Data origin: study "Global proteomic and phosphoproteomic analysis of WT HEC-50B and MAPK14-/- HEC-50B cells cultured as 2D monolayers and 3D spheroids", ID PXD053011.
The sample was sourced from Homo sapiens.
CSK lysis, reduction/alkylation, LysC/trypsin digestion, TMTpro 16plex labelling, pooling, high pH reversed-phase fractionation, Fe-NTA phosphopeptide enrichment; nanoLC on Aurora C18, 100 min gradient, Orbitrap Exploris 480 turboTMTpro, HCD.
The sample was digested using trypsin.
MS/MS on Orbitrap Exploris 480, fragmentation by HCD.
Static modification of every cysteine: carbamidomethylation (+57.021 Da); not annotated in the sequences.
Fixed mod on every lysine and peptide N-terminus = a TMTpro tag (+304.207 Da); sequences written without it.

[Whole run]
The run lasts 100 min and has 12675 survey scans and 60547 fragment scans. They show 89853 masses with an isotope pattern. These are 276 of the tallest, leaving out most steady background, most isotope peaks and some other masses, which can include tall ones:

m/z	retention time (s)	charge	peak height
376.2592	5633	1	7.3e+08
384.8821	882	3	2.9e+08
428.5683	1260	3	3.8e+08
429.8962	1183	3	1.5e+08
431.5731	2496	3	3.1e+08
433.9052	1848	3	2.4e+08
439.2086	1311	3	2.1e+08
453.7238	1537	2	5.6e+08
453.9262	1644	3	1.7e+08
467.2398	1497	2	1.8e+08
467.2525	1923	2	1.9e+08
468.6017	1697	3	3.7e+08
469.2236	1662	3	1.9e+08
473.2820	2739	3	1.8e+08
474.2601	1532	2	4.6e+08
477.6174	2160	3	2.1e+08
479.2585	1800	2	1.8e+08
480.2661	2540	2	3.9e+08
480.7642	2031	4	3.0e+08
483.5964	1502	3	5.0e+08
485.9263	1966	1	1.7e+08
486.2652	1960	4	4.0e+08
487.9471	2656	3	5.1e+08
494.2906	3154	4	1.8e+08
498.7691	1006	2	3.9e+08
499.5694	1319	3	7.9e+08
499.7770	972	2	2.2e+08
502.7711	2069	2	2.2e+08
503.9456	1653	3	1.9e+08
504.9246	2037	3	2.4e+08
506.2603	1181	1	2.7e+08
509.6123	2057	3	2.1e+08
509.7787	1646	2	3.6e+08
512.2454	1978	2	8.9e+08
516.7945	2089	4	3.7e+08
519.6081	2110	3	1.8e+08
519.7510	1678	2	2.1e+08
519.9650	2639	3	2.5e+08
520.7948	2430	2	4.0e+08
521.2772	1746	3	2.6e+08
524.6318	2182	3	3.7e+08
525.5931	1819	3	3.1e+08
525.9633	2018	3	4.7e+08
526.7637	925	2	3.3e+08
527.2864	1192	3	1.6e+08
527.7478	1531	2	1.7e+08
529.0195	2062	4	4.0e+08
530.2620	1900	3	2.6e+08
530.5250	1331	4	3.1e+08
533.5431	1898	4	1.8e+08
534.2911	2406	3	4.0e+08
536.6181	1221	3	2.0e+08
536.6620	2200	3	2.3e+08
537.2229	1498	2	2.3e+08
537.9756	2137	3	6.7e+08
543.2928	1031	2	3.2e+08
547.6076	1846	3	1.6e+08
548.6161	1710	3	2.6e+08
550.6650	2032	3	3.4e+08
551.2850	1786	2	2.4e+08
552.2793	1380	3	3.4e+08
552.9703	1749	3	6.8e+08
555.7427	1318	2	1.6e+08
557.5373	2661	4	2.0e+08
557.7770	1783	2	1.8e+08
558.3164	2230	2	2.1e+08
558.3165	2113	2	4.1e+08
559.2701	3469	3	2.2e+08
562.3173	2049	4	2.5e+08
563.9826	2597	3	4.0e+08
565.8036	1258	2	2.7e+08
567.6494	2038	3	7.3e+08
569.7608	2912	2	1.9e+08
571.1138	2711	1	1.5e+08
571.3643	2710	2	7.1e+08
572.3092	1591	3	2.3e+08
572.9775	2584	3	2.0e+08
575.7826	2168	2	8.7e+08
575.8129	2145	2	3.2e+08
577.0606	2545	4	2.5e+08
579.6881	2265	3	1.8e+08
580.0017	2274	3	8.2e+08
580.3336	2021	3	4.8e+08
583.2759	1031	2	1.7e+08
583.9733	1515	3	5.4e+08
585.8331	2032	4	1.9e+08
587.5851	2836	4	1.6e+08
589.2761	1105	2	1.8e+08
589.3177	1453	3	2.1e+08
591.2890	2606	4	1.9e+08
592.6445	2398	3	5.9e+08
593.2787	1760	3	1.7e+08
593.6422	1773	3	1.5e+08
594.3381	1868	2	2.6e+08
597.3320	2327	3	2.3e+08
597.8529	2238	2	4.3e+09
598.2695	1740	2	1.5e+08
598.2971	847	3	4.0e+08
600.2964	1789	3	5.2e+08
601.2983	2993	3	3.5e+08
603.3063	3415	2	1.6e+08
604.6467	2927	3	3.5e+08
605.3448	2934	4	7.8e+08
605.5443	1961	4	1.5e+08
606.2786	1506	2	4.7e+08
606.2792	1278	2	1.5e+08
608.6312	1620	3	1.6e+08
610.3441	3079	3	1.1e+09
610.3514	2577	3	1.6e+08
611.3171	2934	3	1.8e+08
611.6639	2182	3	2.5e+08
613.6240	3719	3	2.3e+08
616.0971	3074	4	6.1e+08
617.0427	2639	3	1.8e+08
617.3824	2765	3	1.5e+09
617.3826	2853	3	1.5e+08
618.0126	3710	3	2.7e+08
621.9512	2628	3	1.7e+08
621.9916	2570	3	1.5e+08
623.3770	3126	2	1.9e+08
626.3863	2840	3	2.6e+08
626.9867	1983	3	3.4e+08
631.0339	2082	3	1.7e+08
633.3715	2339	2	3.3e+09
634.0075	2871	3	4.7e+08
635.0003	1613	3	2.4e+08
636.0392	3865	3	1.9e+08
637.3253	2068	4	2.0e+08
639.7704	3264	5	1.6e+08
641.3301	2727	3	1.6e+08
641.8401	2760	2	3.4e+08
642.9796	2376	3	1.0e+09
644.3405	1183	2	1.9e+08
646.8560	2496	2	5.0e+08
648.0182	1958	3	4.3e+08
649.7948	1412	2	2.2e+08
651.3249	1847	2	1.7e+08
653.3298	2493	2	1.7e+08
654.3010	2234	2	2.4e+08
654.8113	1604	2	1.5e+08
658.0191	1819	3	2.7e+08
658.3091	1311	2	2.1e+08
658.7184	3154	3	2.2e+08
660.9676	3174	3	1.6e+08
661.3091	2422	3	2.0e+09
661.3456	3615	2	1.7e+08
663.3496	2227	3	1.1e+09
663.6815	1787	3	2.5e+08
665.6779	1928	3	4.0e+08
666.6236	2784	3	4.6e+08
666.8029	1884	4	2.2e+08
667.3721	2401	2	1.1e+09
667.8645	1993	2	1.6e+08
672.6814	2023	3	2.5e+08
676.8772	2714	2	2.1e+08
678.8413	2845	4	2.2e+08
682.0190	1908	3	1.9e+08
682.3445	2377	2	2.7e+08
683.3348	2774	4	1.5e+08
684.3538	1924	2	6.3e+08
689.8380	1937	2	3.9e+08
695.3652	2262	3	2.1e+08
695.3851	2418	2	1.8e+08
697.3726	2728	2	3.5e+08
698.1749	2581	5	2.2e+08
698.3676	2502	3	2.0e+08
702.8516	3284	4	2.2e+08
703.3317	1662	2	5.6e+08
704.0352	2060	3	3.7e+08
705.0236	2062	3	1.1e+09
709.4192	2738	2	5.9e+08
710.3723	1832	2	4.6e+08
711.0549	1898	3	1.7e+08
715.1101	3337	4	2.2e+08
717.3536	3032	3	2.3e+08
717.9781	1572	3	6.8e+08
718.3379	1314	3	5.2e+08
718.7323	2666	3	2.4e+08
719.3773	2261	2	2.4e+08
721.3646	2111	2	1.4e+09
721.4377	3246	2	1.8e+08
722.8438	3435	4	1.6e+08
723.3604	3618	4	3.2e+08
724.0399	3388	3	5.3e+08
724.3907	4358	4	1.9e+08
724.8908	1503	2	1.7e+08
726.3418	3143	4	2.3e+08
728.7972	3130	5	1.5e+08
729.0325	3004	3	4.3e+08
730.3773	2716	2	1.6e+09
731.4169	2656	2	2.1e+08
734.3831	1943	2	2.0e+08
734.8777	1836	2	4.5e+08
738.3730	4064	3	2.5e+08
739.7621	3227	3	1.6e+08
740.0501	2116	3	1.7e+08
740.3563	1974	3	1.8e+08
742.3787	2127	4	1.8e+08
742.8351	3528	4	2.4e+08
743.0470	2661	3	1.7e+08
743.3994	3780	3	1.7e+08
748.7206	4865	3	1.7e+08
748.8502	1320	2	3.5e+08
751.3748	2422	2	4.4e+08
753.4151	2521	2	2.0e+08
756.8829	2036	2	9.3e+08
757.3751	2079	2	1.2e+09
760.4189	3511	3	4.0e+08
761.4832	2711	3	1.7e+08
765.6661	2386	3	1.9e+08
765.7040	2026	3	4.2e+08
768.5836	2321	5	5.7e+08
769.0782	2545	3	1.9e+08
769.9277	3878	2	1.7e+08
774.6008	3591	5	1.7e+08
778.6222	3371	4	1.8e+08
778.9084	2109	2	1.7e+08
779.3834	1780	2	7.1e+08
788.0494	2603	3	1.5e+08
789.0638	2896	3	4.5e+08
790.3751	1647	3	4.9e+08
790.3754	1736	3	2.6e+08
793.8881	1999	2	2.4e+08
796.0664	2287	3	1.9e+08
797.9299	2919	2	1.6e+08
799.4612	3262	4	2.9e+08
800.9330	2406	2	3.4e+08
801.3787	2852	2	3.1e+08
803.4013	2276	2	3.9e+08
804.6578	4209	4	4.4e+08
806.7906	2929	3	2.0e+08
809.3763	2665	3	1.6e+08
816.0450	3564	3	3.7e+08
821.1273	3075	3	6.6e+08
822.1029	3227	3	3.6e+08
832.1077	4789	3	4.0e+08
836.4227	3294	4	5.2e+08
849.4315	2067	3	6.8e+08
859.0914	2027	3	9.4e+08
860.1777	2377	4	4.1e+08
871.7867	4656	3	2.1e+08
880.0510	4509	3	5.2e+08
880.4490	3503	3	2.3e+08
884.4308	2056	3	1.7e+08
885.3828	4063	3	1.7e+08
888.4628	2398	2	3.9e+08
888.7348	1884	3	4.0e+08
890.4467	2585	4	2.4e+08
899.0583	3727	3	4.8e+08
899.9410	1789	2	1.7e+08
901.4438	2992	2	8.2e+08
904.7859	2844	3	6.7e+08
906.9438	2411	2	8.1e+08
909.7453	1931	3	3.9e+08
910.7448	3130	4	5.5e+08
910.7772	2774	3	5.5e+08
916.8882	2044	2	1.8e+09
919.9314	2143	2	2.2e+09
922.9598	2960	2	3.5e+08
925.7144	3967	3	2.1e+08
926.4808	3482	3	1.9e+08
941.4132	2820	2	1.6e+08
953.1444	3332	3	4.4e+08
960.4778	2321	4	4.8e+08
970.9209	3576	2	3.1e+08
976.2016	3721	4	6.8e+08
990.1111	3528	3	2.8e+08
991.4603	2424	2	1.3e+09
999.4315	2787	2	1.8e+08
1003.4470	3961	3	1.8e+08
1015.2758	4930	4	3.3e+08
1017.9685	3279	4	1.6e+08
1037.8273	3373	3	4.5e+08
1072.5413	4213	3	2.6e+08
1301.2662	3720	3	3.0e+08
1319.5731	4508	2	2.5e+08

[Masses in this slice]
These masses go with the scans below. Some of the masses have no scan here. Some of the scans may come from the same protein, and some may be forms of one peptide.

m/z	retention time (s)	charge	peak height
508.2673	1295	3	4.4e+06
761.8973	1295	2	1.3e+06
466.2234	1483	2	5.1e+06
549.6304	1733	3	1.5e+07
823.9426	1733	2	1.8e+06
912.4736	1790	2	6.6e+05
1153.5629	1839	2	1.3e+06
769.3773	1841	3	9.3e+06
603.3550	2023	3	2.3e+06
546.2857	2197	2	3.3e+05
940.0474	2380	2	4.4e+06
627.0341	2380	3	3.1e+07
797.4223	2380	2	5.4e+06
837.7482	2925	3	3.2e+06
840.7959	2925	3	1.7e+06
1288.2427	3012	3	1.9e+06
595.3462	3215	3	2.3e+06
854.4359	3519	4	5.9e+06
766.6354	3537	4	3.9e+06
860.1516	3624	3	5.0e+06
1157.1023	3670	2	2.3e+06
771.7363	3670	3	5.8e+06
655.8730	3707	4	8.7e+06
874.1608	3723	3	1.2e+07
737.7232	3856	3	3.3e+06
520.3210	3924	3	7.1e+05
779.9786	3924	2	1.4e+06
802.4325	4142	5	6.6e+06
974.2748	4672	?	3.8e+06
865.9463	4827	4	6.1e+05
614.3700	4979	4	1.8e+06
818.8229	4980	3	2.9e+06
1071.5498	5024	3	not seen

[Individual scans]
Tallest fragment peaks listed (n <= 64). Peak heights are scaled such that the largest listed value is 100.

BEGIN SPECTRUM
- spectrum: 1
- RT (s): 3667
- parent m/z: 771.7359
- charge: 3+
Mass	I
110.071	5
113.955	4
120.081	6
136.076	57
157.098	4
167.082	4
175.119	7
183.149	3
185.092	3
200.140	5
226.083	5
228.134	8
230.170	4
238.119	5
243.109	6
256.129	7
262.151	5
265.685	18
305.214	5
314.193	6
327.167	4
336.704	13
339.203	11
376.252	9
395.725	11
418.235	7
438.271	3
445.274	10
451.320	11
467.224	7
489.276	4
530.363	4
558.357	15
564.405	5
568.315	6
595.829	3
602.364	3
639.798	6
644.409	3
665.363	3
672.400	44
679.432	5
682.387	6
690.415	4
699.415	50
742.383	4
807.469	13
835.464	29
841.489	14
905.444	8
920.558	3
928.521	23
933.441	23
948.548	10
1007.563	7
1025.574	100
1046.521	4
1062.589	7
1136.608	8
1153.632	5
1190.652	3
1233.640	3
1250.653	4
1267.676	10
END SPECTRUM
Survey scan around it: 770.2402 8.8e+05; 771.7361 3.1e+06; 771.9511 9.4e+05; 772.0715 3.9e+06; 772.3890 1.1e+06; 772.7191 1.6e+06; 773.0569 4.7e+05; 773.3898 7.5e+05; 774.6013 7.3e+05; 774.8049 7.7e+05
Putative peptide: AS(+79.97)LNYLNQPSAAPLQVSR, 99%
Assigned peaks:
- y10, 1025.574
- Imm-Y, 136.076
- y6, 699.415
- b4-H3PO4, 672.400
- b5-H3PO4, 835.464
- y9, 928.521
- b5, 933.441
- b3-H3PO4, 558.357
- y8, 841.489
- int(PLQ), 339.203
- y12, 1267.676
- b2-H3PO4, 445.274
- b6-H3PO4, 948.548
- b1, 376.252
- int(LN), 228.134
- y11-NH3, 1136.608
- a5, 905.444
- b7-H3PO4, 1062.589
- y1, 175.119
- int(PSA), 256.129
- y10-H2O, 1007.563
- y11-H2O++, 568.315
- y6-NH3, 682.387
- int(NQ), 243.109
- int(PSA-H2O), 238.119
- y11, 1153.632
- int(LN-CO), 200.140
- whole tag, 305.214
- y2, 262.151
- b6, 1046.521
- y4, 489.276
- y12-NH3, 1250.653
- int(PSAA), 327.167
- int(PS-H2O), 167.082
- int(PS-CO), 157.098
- int(PS), 185.092
- int(PLQV), 438.271
- b8-H3PO4, 1190.652
- y5, 602.364

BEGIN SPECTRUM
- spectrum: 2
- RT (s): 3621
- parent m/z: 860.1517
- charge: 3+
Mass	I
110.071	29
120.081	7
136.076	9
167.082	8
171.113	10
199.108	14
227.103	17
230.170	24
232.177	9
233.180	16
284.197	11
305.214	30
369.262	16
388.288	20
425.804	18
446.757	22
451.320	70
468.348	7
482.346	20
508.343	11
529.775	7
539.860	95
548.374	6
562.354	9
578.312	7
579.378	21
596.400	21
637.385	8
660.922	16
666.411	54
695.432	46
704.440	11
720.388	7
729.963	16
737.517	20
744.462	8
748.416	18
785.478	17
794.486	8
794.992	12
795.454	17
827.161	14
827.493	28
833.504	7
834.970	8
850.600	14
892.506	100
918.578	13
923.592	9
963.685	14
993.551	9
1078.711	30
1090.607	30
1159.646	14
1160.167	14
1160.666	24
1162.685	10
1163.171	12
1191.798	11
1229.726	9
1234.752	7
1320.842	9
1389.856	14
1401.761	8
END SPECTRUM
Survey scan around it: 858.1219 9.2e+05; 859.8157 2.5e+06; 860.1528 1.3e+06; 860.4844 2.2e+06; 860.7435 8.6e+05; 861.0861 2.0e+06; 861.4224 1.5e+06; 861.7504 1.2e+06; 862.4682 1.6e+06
Putative peptide: KLIDLES(+79.97)PTPESQK as its M+1 isotope, 99%
Assigned peaks:
- y5, 892.506
- b4++, 539.860
- y1, 451.320
- y3, 666.411
- b7-H3PO4++, 695.432
- b4, 1078.711
- y7, 1090.607
- whole tag, 305.214
- precursor-H3PO4+++ isotope, 827.493
- y5++, 446.757
- b5++, 596.400
- y2, 579.378
- b1, 737.517
- b3++, 482.346
- b2++, 425.804
- int(PE), 227.103
- y4, 795.454
- b1++, 369.262
- b6++, 660.922
- precursor-H3PO4+++, 827.161
- b2, 850.600
- int(PT), 199.108
- b3, 963.685
- b7-H3PO4, 1389.856
- b9-H3PO4++ isotope, 794.992
- b5, 1191.798
- int(PT-CO), 171.113
- b6, 1320.842
- y2-NH3, 562.354
- y6, 993.551
- b9-H3PO4++, 794.486
- y10-H3PO4, 1401.761

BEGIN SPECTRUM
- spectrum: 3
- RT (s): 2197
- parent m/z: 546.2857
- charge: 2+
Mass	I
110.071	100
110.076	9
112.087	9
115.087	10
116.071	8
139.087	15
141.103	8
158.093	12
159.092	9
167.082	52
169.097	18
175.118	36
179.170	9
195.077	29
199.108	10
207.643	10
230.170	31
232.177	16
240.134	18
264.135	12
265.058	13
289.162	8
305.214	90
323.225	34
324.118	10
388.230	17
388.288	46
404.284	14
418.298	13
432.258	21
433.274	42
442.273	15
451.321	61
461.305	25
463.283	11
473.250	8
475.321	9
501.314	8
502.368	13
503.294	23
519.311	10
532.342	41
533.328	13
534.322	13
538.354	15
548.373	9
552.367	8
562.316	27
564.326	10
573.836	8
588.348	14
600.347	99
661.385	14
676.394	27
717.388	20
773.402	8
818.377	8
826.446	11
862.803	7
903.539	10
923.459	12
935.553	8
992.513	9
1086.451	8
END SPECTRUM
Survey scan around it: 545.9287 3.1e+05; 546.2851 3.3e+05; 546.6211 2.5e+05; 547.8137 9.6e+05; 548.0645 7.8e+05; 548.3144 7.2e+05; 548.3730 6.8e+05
Putative peptide: none found

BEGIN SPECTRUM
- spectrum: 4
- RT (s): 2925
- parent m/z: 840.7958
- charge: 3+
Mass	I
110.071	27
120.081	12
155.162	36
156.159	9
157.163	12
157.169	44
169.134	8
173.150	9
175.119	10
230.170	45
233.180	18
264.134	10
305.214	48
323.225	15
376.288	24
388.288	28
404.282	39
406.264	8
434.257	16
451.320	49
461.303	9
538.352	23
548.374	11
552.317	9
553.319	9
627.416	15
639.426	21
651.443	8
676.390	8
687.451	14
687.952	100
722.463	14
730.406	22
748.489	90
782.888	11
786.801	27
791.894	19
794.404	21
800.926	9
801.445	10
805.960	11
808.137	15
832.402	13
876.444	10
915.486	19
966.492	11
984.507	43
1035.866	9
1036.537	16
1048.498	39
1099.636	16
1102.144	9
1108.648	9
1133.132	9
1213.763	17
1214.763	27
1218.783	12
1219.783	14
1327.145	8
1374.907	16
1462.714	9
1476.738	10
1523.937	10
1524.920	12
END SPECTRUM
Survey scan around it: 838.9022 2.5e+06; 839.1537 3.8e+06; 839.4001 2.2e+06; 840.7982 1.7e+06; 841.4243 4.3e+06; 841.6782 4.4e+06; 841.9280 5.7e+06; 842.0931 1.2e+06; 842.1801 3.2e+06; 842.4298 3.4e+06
Putative peptide: VGM(+15.99)ADANS(+79.97)PPKPLSK, 99%
Assigned peaks:
- y7++, 687.952
- y4, 748.489
- y1, 451.320
- whole tag, 305.214
- b8-H3PO4, 1048.498
- b1, 404.282
- a1, 376.288
- y2, 538.352
- b5-CH4SO, 730.406
- b5, 794.404
- y6++, 639.426
- b7-CH4SO, 915.486
- y7, 1374.907
- int(PPK), 627.416
- precursor-H3PO4+++, 808.137
- y8-H3PO4++, 722.463
- b6-CH4SO, 801.445
- b2, 461.303

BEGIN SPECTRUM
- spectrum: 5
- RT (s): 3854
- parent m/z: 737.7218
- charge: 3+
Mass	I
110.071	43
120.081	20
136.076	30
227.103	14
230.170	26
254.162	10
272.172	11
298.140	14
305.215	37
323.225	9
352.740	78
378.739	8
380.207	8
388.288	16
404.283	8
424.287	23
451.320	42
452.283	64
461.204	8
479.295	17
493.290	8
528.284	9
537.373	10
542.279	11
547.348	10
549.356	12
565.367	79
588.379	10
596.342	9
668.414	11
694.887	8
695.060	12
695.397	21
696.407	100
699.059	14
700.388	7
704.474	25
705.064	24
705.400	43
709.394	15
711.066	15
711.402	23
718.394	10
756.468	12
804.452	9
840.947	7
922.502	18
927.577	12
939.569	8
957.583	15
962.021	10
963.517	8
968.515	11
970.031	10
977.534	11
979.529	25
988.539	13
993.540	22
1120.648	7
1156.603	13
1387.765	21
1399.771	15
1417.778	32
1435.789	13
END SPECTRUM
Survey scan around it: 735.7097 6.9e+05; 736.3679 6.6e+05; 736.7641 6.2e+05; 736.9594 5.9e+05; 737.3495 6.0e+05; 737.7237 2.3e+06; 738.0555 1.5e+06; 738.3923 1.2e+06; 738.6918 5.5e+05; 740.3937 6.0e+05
Putative peptide: FLMPEAYPSS(+79.97)PRK, 90%; or FLMPEAYPS(+79.97)SPRK, 5%
Assigned peaks (top candidate):
- b3, 696.407
- b2, 565.367
- y3++, 352.740
- b1, 452.283
- precursor-H3PO4+++ isotope, 705.400
- y1, 451.320
- whole tag, 305.215
- y10-H3PO4, 1417.778
- Imm-Y, 136.076
- y3, 704.474
- precursor-H3PO4+++, 705.064
- a1, 424.287
- b6, 993.540
- Imm-F, 120.081
- b5, 922.502
- y6-H3PO4++, 479.295
- y6-H3PO4, 957.583
- y10-H3PO4++, 709.394
- int(PEA), 298.140
- int(PE), 227.103
- b7, 1156.603
- a3, 668.414
- int(PR), 254.162
- a2, 537.373
- y6++, 528.284
- y8-H3PO4++, 596.342
- int(PEAY), 461.204
- y7-H3PO4, 1120.648

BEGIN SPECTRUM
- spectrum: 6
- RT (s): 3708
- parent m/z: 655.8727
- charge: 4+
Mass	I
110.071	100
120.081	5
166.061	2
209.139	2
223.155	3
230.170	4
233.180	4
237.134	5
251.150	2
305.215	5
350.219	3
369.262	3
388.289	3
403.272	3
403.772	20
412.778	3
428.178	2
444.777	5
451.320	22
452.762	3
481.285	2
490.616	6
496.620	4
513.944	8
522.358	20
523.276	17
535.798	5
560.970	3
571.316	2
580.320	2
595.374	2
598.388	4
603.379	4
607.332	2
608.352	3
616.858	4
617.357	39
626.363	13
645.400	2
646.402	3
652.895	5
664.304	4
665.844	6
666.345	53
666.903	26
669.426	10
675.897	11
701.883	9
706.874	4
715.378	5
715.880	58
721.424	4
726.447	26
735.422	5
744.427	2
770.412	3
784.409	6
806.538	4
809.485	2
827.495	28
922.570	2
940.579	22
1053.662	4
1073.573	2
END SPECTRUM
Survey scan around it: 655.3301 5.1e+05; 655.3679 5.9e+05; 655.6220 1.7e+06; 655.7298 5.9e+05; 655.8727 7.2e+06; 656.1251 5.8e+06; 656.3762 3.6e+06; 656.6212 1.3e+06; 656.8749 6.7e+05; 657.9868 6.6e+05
Putative peptide: KS(+79.97)PSAGDVHILTGFAK, 98%
Assigned peaks:
- Imm-H, 110.071
- b8++, 715.880
- b7++, 666.345
- b7-H3PO4++, 617.357
- y5, 827.495
- y4, 726.447
- y1, 451.320
- y6, 940.579
- b2-H3PO4++, 403.772
- y2, 522.358
- b9+++, 523.276
- y3, 669.426
- b9++, 784.409
- b9-H3PO4++, 735.422
- Imm-F, 120.081
- int(VH), 237.134
- b4-H2O++, 535.798
- whole tag, 305.215
- y7, 1053.662
- b2-H3PO4, 806.538
- b8-H2O++, 706.874
- int(VHI), 350.219
- b1++, 369.262
- int(HI-CO), 223.155
- b2++, 452.762
- b10+++, 560.970
- y6-H2O, 922.570
- int(PSAGD), 428.178
- int(HI), 251.150
- b5-H2O++, 571.316
- b5++, 580.320
- y5-H2O, 809.485
- y9++, 645.400
- int(VH-CO), 209.139

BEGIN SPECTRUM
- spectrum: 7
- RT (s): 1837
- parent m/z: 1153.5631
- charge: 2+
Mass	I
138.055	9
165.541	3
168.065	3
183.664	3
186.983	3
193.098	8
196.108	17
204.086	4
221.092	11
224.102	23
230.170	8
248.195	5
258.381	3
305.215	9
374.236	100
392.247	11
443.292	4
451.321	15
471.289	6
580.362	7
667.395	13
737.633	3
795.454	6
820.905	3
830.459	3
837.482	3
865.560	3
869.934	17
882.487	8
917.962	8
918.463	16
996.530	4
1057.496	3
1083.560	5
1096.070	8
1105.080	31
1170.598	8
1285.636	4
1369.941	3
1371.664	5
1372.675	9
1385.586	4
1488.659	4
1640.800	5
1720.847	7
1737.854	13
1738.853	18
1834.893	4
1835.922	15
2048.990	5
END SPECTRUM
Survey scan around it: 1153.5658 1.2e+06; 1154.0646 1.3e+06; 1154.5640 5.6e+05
Putative peptide: S(+79.97)PPPTASNSSNSQSEK, 99%
Assigned peaks:
- y14 isotope, 1738.853
- y15++ isotope, 918.463
- y1, 451.321
- y3, 667.395
- y14, 1737.854
- whole tag, 305.215
- y8, 1170.598
- y5, 882.487
- y15++, 917.962
- y2, 580.362
- y14-NH3, 1720.847
- y4, 795.454
- b2-H3PO4, 471.289
- y7, 1083.560
- y13, 1640.800
- y10, 1371.664
- y6, 996.530
- y15, 1834.893
- b6-H3PO4, 837.482
- y13++, 820.905

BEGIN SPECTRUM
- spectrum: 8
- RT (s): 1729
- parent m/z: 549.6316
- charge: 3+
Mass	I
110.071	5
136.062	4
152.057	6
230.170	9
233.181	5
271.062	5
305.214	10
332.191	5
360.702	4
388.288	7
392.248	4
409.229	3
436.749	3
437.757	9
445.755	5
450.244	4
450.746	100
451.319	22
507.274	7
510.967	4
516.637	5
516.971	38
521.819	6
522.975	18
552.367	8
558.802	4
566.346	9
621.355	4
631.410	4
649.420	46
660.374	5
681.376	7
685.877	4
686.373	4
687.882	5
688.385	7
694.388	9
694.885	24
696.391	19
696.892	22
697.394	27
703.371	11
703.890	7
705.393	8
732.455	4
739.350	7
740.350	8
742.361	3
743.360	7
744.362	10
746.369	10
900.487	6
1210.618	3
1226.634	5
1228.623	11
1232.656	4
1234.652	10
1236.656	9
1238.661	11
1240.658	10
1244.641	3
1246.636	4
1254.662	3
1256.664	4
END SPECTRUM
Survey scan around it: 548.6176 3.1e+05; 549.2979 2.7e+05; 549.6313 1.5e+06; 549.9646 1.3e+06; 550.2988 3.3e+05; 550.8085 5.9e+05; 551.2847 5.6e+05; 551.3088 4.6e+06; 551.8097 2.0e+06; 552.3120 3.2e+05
Putative peptide: SDRGPT(+79.97)PTK, 99%
Assigned peaks:
- b6-H3PO4++, 450.746
- y3, 649.420
- precursor-H3PO4+++, 516.971
- y1, 451.319
- b4-NH3, 703.371
- whole tag, 305.214
- y2, 552.367
- b2, 507.274
- b6-H3PO4, 900.487
- y7-H3PO4++, 521.819
- b3++, 332.191
- y3-H2O, 631.410
- y4-H3PO4, 732.455
- b1, 392.248
- b4++, 360.702
- b5++, 409.229

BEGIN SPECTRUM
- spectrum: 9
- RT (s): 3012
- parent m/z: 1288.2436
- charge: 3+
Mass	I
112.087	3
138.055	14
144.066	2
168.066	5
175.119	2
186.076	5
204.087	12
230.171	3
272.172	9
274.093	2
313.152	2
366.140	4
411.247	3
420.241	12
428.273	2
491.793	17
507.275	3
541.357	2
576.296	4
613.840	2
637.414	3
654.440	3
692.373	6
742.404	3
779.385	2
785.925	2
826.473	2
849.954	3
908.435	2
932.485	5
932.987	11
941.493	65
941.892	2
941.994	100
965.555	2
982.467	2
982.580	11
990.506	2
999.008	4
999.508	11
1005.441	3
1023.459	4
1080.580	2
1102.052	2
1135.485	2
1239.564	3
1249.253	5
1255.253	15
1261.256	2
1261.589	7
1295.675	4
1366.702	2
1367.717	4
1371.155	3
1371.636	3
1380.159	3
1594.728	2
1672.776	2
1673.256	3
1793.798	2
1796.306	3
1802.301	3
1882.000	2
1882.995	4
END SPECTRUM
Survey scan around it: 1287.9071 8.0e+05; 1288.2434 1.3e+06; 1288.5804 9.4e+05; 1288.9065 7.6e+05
Putative peptide: DSSGQEDETQSS(+79.97)NDDPSQSVASQDAQEIIRPR as its M+2 isotope, 30%; or DSSGQEDETQS(+79.97)SNDDPSQSVASQDAQEIIRPR as its M+2 isotope, 30%; or DSSGQEDET(+79.97)QSSNDDPSQSVASQDAQEIIRPR as its M+2 isotope, 25%
Assigned peaks (top candidate):
- y17++ isotope, 941.994
- y17++, 941.493
- y8++, 491.793
- b1, 420.241
- y17-NH3++, 932.987
- y8, 982.580
- y18++ isotope, 999.508
- y2, 272.172
- y12++, 692.373
- y17-H2O++, 932.485
- y11-NH3, 1295.675
- b3-H2O, 576.296
- b7, 1023.459
- y18++, 999.008
- y12-NH3 isotope, 1367.717
- y5, 654.440
- y5-NH3, 637.414
- b7-H2O, 1005.441
- y3-NH3, 411.247
- Imm-R-NH3, 112.087
- b2, 507.275
- y1, 175.119
- int(PSQ), 313.152
- y3, 428.273
- b5, 779.385
- y12-NH3, 1366.702
- b6, 908.435
- y8-NH3, 965.555
- y4, 541.357
- y9-NH3, 1080.580

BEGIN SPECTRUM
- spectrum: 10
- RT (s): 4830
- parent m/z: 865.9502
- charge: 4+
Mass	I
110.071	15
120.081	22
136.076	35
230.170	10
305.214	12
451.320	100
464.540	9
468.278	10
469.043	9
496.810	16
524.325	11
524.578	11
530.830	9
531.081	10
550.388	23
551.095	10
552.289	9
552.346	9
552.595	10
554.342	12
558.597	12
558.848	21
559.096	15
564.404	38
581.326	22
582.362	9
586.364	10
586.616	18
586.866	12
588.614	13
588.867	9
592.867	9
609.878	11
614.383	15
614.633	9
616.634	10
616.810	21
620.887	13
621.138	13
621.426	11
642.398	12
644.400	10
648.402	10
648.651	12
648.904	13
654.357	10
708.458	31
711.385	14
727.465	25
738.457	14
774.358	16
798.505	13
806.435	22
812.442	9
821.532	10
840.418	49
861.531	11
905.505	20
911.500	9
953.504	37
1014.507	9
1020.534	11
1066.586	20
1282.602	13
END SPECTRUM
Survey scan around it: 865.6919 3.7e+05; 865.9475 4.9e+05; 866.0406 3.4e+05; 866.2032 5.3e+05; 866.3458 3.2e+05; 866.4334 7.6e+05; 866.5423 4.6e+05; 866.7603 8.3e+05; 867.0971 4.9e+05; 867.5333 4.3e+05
Putative peptide: YWGEIISQQYNFDRDNTEVAYLK, 99%
Assigned peaks:
- y1, 451.320
- b4, 840.418
- y2, 564.404
- b5, 953.504
- Imm-Y, 136.076
- y3, 727.465
- Imm-F, 120.081
- b6, 1066.586
- b3, 711.385
- b18++, 1282.602
- y4, 798.505
- whole tag, 305.214
- b1, 468.278
- b2, 654.357

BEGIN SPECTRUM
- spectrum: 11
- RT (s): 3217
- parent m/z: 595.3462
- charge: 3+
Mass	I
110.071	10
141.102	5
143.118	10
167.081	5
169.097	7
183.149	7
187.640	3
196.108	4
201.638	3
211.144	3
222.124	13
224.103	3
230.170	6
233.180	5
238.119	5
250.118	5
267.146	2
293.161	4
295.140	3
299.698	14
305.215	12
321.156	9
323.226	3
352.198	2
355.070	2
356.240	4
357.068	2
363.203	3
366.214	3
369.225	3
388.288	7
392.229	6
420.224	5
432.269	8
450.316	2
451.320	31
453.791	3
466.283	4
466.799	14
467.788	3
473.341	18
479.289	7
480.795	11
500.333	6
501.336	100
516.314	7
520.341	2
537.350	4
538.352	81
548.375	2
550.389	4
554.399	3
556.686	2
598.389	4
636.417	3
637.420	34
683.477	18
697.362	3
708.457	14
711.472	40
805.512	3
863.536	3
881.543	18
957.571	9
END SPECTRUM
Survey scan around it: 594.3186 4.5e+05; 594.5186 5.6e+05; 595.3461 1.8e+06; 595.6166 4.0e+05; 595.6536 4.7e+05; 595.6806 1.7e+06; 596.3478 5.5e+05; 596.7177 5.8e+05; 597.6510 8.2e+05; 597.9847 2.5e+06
Putative peptide: PVPITS(+79.97)PAVSK, 85%; or PVPIT(+79.97)SPAVSK, 15%
Assigned peaks (top candidate):
- b2, 501.336
- y2, 538.352
- b4, 711.472
- y3, 637.420
- y1, 451.320
- a2, 473.341
- b6-H3PO4, 881.543
- a4, 683.477
- y4, 708.457
- whole tag, 305.215
- int(PA), 169.097
- int(PI-CO), 183.149
- int(PA-CO), 141.102
- b3, 598.389
- int(PI), 211.144
- y5, 805.512
- y2-H2O, 520.341

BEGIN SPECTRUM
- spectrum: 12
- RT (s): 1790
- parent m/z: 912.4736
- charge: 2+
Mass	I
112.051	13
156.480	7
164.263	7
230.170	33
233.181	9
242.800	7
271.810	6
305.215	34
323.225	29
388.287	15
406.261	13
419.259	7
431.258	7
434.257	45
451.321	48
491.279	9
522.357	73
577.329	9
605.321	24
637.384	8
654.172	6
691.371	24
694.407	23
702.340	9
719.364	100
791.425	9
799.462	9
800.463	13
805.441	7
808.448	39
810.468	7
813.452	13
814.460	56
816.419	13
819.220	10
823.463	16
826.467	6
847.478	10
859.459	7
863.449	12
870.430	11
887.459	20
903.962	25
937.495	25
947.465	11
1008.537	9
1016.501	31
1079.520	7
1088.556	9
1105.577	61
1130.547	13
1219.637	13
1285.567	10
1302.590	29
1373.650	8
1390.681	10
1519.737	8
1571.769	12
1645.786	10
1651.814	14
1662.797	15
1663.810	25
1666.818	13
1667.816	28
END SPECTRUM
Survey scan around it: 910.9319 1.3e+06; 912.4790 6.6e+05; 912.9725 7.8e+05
Putative peptide: EGNNPAENGDAK, 99%
Assigned peaks:
- b4, 719.364
- y2, 522.357
- y8, 1105.577
- y1, 451.321
- b1, 434.257
- y5, 808.448
- whole tag, 305.215
- b7, 1016.501
- b10, 1302.590
- y6, 937.495
- precursor-NH3++, 903.962
- a4, 691.371
- b3, 605.321
- y4, 694.407
- b6, 887.459
- b8, 1130.547
- b5, 816.419
- y9, 1219.637
- a1, 406.261
- b6-NH3, 870.430
- b10-NH3, 1285.567
- y11, 1390.681
- b2, 491.279
- y7, 1008.537
- y8-NH3, 1088.556
- b4-NH3, 702.340
- a3, 577.329
- y5-NH3, 791.425
- y3, 637.384
- a6, 859.459

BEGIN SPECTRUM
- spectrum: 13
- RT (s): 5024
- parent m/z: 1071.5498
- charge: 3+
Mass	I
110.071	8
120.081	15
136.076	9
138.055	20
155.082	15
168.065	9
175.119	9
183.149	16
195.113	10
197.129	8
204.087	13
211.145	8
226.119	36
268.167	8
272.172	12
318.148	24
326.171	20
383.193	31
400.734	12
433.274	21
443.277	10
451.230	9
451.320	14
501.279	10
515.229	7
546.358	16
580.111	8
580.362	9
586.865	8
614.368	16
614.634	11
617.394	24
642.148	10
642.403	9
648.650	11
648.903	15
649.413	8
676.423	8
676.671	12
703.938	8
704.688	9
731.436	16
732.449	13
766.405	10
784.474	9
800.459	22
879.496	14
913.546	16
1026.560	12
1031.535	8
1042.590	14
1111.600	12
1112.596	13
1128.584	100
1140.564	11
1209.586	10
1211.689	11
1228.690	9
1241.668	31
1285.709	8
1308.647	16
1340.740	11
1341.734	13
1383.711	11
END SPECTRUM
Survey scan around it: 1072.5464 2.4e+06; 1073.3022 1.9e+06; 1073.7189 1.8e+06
Putative peptide: QLANS(+79.97)LESVGPIDYVLPSCGIIASAPR as its M+1 isotope, 99%
Assigned peaks:
- y11, 1128.584
- y12, 1241.668
- int(GPID), 383.193
- b3, 617.394
- b5-H3PO4, 800.459
- b1, 433.274
- int(PID), 326.171
- b2, 546.358
- b9-H2O, 1308.647
- int(PI-CO), 183.149
- b4, 731.436
- b6-H3PO4, 913.546
- y6, 614.368
- int(GP), 155.082
- b7-H3PO4, 1042.590
- y13 isotope, 1341.734
- y2, 272.172
- y13, 1340.740
- b7, 1140.564
- b8-H2O, 1209.586
- y5, 501.279
- Imm-Y, 136.076
- b9-H3PO4, 1228.690
- y8, 784.474
- y1, 175.119
- y10, 1031.535
- int(GPI), 268.167
- b10-H3PO4, 1285.709
- int(PI), 211.145
- int(PSCGI), 515.229

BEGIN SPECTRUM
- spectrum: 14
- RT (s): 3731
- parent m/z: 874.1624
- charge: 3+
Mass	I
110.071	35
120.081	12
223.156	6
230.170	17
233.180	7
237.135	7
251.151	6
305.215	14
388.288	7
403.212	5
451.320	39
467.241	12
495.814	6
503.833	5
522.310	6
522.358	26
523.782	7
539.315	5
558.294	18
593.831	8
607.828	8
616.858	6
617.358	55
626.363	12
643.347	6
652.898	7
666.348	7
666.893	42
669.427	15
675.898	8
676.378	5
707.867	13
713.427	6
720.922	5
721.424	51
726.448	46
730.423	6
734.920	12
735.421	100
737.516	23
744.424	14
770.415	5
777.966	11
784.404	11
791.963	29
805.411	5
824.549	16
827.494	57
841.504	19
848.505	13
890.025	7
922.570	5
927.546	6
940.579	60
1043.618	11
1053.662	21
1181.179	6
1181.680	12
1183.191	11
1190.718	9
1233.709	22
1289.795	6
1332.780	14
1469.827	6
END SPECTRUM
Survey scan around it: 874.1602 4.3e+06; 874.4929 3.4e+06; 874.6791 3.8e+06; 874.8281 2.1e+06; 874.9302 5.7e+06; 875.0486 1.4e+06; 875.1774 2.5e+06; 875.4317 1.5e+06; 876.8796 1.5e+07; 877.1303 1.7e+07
Same neutral mass as scan 6, in a different charge state and at about the same time. A modification may sit on another residue here, which would move the fragments between the two sites. Shared peaks include scan 6's b9++, y1, y2, y3, y4, y5, y6 and y7.
Putative peptide: KSPS(+79.97)AGDVHILTGFAK, 95%
Assigned peaks:
- b9-H3PO4++, 735.421
- y6, 940.579
- y5, 827.494
- b7-H3PO4++, 617.358
- y4, 726.448
- b8-H3PO4++, 666.893
- y1, 451.320
- Imm-H, 110.071
- b10-H3PO4++, 791.963
- y2, 522.358
- b1, 737.516
- b7-H3PO4, 1233.709
- y7, 1053.662
- precursor-H3PO4+++, 841.504
- b2, 824.549
- y3, 669.427
- whole tag, 305.215
- b8-H3PO4, 1332.780
- b11-H3PO4++, 848.505
- Imm-F, 120.081
- b9++, 784.404
- y8, 1190.718
- int(VH), 237.135
- b7++, 666.348
- b4-H3PO4++, 495.814
- int(HI-CO), 223.156
- b9-H3PO4, 1469.827
- b13-H3PO4++, 927.546
- int(HI), 251.151
- y9, 1289.795
- y6-H2O, 922.570

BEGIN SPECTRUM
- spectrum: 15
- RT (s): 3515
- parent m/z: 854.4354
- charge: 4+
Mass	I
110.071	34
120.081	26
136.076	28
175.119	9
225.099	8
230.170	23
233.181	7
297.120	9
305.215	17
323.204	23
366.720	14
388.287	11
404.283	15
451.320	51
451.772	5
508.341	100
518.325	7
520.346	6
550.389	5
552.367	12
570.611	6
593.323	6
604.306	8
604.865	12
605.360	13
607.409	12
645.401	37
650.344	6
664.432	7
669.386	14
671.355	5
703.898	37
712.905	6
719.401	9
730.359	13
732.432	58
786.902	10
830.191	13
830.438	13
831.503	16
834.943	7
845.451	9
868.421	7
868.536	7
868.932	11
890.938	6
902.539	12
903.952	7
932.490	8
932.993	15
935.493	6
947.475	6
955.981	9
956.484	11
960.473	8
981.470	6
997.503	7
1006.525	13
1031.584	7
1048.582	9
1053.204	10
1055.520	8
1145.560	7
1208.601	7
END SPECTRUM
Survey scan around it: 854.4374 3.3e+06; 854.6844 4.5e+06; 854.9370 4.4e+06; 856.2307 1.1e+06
Putative peptide: VNSNGKES(+79.97)PGSSEFFQEAVSHGK, 95%
Assigned peaks:
- y2, 508.341
- y4, 732.432
- y1, 451.320
- b8-H3PO4++, 703.898
- y3, 645.401
- Imm-H, 110.071
- Imm-F, 120.081
- y3++, 323.204
- whole tag, 305.215
- y5, 831.503
- b13-H3PO4++ isotope, 932.993
- b1, 404.283
- b7++, 669.386
- y4++, 366.720
- b3, 605.360
- b6++, 604.865
- y6, 902.539
- y15++ isotope, 956.484
- b4, 719.401
- y15++, 955.981
- b13-H3PO4++, 932.490
- int(SH), 225.099
- y7, 1031.584
- b2, 518.325
- y15-NH3++, 947.475
- b13++, 981.470
- y6++, 451.772

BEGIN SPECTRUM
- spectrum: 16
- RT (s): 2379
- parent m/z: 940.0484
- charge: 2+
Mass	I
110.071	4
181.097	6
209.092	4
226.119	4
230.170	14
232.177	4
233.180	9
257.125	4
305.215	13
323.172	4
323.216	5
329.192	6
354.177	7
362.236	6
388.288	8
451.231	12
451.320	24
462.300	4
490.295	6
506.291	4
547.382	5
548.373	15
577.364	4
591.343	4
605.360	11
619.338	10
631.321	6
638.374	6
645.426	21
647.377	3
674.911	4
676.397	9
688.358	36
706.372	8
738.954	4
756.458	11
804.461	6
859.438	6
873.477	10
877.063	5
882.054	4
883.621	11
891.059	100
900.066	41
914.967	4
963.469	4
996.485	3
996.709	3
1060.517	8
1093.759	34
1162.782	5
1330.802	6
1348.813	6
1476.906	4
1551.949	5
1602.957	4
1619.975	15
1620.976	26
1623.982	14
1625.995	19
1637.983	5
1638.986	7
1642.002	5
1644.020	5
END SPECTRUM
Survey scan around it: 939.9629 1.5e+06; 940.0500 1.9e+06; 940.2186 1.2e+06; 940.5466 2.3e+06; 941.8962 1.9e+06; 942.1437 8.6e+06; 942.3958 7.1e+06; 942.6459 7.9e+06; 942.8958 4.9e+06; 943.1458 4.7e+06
Putative peptide: GQES(+79.97)PLKK, 99%
Assigned peaks:
- precursor-H3PO4++, 891.059
- b4-H3PO4, 688.358
- y4, 1093.759
- y1, 451.320
- whole tag, 305.215
- y2, 883.621
- b3, 619.338
- b7-NH3++, 706.372
- b7-H3PO4, 1330.802
- b1, 362.236
- b2, 490.295
- y5-H3PO4, 1162.782
- y4++, 547.382
- a3, 591.343
- a2, 462.300
- y3, 996.709

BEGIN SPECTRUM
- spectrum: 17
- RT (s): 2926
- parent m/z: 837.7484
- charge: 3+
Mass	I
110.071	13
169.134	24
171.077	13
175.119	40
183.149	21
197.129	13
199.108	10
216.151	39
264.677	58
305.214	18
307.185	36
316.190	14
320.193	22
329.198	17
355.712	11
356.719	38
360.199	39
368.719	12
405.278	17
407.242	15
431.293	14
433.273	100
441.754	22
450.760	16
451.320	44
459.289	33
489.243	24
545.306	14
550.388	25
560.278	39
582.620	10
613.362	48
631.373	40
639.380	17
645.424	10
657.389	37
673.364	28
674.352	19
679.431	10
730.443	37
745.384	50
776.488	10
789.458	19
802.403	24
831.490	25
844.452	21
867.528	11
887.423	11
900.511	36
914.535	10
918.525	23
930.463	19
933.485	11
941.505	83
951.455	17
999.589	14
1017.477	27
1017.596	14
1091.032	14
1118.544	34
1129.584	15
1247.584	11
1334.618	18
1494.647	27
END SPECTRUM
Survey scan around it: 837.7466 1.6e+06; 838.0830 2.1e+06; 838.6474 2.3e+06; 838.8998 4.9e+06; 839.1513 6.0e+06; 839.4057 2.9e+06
Putative peptide: QPTVTSVCSETSQELAEGQR, 99%
Assigned peaks:
- b1, 433.273
- b3-H2O, 613.362
- b3, 631.373
- y1, 175.119
- y3, 360.199
- y5, 560.278
- b4, 730.443
- b6-H2O, 900.511
- y10, 1118.544
- y6, 673.364
- y13, 1494.647
- b5, 831.490
- y4, 489.243
- y7, 802.403
- b6, 918.525
- y8, 930.463
- y12, 1334.618
- whole tag, 305.214
- a1, 405.278
- b7, 1017.596
- y11, 1247.584
- int(PT), 199.108

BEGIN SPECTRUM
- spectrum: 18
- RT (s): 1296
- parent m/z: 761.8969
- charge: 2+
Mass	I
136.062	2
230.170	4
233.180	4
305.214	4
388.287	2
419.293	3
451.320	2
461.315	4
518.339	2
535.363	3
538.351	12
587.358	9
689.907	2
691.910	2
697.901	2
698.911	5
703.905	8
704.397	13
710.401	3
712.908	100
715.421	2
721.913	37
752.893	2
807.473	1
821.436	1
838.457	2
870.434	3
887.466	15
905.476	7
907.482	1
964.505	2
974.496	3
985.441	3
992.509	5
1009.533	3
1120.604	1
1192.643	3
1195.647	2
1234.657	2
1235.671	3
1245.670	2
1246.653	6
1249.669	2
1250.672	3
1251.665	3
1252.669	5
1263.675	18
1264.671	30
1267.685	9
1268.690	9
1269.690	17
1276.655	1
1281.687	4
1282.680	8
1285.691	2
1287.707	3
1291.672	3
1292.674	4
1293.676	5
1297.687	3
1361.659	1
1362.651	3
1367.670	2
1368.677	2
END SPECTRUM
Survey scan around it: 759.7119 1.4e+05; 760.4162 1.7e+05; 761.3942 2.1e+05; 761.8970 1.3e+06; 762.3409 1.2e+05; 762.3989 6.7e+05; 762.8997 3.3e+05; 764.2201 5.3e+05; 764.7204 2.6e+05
Putative peptide: RGS(+79.97)QGDSK, 99%
Assigned peaks:
- precursor-H3PO4++, 712.908
- b6-H3PO4, 887.466
- y2, 538.351
- b3-H3PO4, 587.358
- b1, 461.315
- whole tag, 305.214
- b6, 985.441
- b7-H3PO4, 974.496
- y4, 710.401
- y5, 838.457
- b4-H3PO4, 715.421
- precursor-H2O++, 752.893
- y7-H3PO4, 964.505
- y1, 451.320
- b2, 518.339
- y6-H3PO4, 907.482
- y5-NH3, 821.436

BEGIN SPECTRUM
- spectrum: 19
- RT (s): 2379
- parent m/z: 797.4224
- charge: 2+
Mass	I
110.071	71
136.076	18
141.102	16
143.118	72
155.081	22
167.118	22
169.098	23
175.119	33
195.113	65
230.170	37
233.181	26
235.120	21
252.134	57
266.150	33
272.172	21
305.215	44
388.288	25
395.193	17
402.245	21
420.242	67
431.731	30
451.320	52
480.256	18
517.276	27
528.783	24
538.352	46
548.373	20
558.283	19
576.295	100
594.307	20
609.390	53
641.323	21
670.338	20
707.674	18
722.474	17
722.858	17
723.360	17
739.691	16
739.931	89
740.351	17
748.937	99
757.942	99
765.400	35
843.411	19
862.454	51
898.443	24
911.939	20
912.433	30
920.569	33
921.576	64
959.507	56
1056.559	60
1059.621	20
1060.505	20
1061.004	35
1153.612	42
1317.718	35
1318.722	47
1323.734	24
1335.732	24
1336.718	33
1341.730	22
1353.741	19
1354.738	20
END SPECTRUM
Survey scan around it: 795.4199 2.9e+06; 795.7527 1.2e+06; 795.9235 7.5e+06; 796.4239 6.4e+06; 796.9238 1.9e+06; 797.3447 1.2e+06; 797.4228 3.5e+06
Putative peptide: DSS(+79.97)PTLASK, 75%; or DSSPT(+79.97)LASK, 10%; or DS(+79.97)SPTLASK, 10%
Assigned peaks (top candidate):
- b3-H3PO4, 576.295
- b1, 420.242
- y3, 609.390
- y1, 451.320
- y2, 538.352
- whole tag, 305.215
- y6, 920.569
- y4, 722.474

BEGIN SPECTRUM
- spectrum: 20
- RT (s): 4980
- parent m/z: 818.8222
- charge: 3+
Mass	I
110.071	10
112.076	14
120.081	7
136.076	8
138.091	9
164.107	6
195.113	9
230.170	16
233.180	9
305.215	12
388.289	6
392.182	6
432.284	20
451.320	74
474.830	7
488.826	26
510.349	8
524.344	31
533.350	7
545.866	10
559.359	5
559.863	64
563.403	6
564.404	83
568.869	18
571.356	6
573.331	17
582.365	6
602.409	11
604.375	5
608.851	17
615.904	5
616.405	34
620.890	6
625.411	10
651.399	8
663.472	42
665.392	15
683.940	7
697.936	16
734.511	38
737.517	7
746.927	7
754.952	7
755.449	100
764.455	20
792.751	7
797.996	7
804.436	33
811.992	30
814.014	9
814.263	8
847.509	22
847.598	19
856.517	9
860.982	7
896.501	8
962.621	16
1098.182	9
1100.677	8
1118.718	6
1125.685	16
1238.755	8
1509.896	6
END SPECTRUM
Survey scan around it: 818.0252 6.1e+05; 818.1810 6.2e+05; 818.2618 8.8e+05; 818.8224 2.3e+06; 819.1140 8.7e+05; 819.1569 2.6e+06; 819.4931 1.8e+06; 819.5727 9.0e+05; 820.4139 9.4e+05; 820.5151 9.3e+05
Putative peptide: KGS(+79.97)LAALYDLAVLK, 99%
Assigned peaks:
- b9-H3PO4++, 755.449
- y2, 564.404
- y1, 451.320
- b6-H3PO4++, 559.863
- y3, 663.472
- y4, 734.511
- b7-H3PO4++, 616.405
- b9++, 804.436
- b5-H3PO4++, 524.344
- b10-H3PO4++, 811.992
- b4-H3PO4++, 488.826
- b11-H3PO4++, 847.509
- b3-H3PO4++, 432.284
- y5, 847.598
- b6++, 608.851
- b5++, 573.331
- b8-H3PO4++, 697.936
- y7, 1125.685
- y6, 962.621
- b7++, 665.392
- whole tag, 305.215
- b11++, 896.501
- Imm-Y, 136.076
- b10++, 860.982
- b8++, 746.927
- b1, 737.517
- int(LYD), 392.182
- b9-H3PO4, 1509.896
- b6-H3PO4, 1118.718

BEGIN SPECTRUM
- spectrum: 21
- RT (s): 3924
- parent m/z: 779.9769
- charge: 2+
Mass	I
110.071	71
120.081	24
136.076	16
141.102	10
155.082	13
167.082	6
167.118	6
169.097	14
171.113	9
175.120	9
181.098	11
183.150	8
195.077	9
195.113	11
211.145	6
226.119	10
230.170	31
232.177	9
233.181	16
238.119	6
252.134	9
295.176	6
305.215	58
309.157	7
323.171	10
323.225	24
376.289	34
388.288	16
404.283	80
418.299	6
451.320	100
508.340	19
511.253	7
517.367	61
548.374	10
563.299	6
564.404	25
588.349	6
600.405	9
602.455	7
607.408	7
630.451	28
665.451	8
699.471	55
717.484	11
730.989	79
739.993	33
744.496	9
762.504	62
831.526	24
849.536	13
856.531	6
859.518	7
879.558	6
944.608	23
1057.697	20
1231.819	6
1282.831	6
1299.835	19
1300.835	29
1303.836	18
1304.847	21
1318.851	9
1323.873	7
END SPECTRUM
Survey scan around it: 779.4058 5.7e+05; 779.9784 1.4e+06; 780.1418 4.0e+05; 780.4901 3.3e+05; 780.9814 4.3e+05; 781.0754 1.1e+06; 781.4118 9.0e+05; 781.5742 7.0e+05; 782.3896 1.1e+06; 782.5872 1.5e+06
Putative peptide: VLIS(+79.97)PTLK, 99%
Assigned peaks:
- y1, 451.320
- b1, 404.283
- precursor-H3PO4++, 730.989
- y4, 762.504
- b2, 517.367
- whole tag, 305.215
- b4-H3PO4, 699.471
- a1, 376.289
- b3, 630.451
- y2, 564.404
- y5-H3PO4, 831.526
- y6-H3PO4, 944.608
- y7-H3PO4, 1057.697
- y4-H2O, 744.496
- y3, 665.451
- a3, 602.455

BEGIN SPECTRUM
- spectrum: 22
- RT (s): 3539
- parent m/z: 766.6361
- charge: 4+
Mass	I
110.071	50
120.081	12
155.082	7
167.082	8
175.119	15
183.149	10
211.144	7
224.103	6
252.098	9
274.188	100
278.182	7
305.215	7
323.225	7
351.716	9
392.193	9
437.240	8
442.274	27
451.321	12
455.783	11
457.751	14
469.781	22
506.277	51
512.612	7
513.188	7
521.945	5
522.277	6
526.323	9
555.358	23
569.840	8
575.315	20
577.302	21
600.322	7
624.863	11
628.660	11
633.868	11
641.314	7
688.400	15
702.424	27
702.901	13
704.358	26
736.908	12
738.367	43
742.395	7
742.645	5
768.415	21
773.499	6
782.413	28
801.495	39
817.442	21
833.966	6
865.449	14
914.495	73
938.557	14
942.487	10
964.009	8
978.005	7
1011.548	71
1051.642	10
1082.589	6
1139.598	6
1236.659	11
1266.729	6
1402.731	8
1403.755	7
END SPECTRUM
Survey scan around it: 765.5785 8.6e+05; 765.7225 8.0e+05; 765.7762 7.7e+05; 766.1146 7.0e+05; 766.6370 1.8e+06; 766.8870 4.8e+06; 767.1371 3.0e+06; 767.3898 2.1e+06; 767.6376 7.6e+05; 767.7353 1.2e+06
Putative peptide: HLFVHISQHCPS(+79.97)PGAPPLESVDVR, 99%
Assigned peaks:
- y2, 274.188
- y8, 914.495
- y9, 1011.548
- y9++, 506.277
- Imm-H, 110.071
- b4, 801.495
- b10++, 782.413
- b3, 702.424
- b1, 442.274
- y6, 704.358
- b2, 555.358
- b5++, 469.781
- y7, 817.442
- y5, 575.315
- y1, 175.119
- y8++, 457.751
- b12-H3PO4++, 865.449
- b5, 938.557
- Imm-F, 120.081
- b8++, 633.868
- b8-H2O++, 624.863
- y12, 1236.659
- int(PL-CO), 183.149
- b14-H3PO4++, 942.487
- b6, 1051.642
- b6++, 526.323
- b3++, 351.716
- y14-H3PO4, 1402.731
- b7++, 569.840
- int(PPLE), 437.240
- b15-H3PO4++, 978.005
- b2++, 278.182
- int(PL), 211.144
- int(SQHC), 513.188
- int(PG), 155.082
- int(PLESVD), 641.314
- whole tag, 305.215
- b8, 1266.729
- y11, 1139.598
- y10, 1082.589
- b10+++ isotope, 522.277
- a4, 773.499
- b10+++, 521.945

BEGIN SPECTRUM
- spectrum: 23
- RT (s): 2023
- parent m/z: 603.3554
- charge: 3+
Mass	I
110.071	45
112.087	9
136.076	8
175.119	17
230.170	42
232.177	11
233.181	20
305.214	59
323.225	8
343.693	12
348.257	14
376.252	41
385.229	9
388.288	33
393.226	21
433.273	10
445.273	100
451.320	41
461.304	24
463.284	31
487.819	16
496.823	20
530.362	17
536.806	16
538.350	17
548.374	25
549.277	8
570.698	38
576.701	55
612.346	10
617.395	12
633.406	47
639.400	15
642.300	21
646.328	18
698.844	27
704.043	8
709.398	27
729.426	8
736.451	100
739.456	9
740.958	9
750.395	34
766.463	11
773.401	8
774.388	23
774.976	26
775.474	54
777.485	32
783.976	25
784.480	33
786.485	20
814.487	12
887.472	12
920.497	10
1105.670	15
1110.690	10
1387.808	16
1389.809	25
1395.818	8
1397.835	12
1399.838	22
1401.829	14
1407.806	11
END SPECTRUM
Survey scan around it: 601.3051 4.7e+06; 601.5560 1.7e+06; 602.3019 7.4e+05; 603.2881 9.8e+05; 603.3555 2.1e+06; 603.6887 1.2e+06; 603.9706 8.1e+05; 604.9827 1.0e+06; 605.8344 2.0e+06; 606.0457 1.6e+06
Putative peptide: AS(+79.97)PKPTSK, 99%
Assigned peaks:
- y4, 736.451
- b2-H3PO4, 445.273
- whole tag, 305.214
- y6++, 633.406
- b1, 376.252
- y1, 451.320
- precursor-H3PO4+++, 570.698
- y2, 538.350
- b4-H3PO4++, 487.819
- b4++, 536.806
- y3, 639.400
- a1, 348.257

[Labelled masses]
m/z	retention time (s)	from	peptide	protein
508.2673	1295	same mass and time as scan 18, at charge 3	RGS(+79.97)QGDSK	PDLIM5
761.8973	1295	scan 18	RGS(+79.97)QGDSK	PDLIM5
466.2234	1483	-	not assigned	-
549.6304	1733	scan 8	SDRGPT(+79.97)PTK	SIPA1L1
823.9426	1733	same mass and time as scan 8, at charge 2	SDRGPT(+79.97)PTK	SIPA1L1
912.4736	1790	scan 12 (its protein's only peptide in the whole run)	EGNNPAENGDAK	HMGN2 (rests on one peptide)
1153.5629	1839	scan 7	S(+79.97)PPPTASNSSNSQSEK	MIER1
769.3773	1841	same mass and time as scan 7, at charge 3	S(+79.97)PPPTASNSSNSQSEK	MIER1
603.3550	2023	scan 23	AS(+79.97)PKPTSK	SIPA1L1
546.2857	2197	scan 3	not assigned	-
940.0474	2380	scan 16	GQES(+79.97)PLKK	INPP5F
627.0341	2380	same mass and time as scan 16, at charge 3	GQES(+79.97)PLKK	INPP5F
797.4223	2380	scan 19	DSS(+79.97)PTLASK (site uncertain)	SIPA1L1
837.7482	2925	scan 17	QPTVTSVCSETSQELAEGQR	PDLIM5
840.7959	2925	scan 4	VGM(+15.99)ADANS(+79.97)PPKPLSK	DNMT1
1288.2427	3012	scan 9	DSSGQEDETQSS(+79.97)NDDPSQSVASQDAQEIIRPR as its M+2 isotope (site uncertain)	MIER1
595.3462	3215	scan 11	PVPITS(+79.97)PAVSK (site uncertain)	PDLIM5
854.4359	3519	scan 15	VNSNGKES(+79.97)PGSSEFFQEAVSHGK	MIER1
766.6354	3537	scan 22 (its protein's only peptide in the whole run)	HLFVHISQHCPS(+79.97)PGAPPLESVDVR	TEAD2 (rests on one peptide)
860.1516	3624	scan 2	KLIDLES(+79.97)PTPESQK as its M+1 isotope	SIPA1L1
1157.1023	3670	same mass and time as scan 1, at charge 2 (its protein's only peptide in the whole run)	AS(+79.97)LNYLNQPSAAPLQVSR	KLC4 (rests on one peptide)
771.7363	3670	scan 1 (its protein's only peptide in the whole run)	AS(+79.97)LNYLNQPSAAPLQVSR	KLC4 (rests on one peptide)
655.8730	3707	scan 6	KS(+79.97)PSAGDVHILTGFAK	INPP5F
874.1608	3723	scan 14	KSPS(+79.97)AGDVHILTGFAK	INPP5F
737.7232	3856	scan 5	FLMPEAYPSS(+79.97)PRK (site uncertain)	SIPA1L1
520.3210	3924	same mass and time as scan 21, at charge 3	VLIS(+79.97)PTLK	ABL2
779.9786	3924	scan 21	VLIS(+79.97)PTLK	ABL2
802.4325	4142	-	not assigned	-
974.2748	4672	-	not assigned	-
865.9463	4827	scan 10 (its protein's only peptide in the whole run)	YWGEIISQQYNFDRDNTEVAYLK	IDE (rests on one peptide)
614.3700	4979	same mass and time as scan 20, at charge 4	KGS(+79.97)LAALYDLAVLK	NFRKB
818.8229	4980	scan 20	KGS(+79.97)LAALYDLAVLK	NFRKB
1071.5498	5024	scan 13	QLANS(+79.97)LESVGPIDYVLPSCGIIASAPR as its M+1 isotope	INPP5F

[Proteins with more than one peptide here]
- Scans 2, 5, 8, 19 and 23: 5 peptides of Signal-induced proliferation-associated 1-like protein 1 (SIPA1L1, O43166). These scans cover residues 153-165, 234-242, 1527-1534, 1543-1556 and 1732-1740 of its 1804 residues.
- Scans 6, 13, 14 and 16: 3 peptides of Phosphatidylinositide phosphatase SAC2 (INPP5F, Q9Y2H2). These scans cover residues 874-900 and 932-954 of its 1132 residues.
- Scans 7, 9 and 15: 3 peptides of Mesoderm induction early response protein 1 (MIER1, Q8N108). These scans cover residues 120-151, 377-392 and 481-503 of its 512 residues.
- Scans 11, 17 and 18: 3 peptides of PDZ and LIM domain protein 5 (PDLIM5, Q96HC4). These scans cover residues 106-116 and 206-233 of its 596 residues.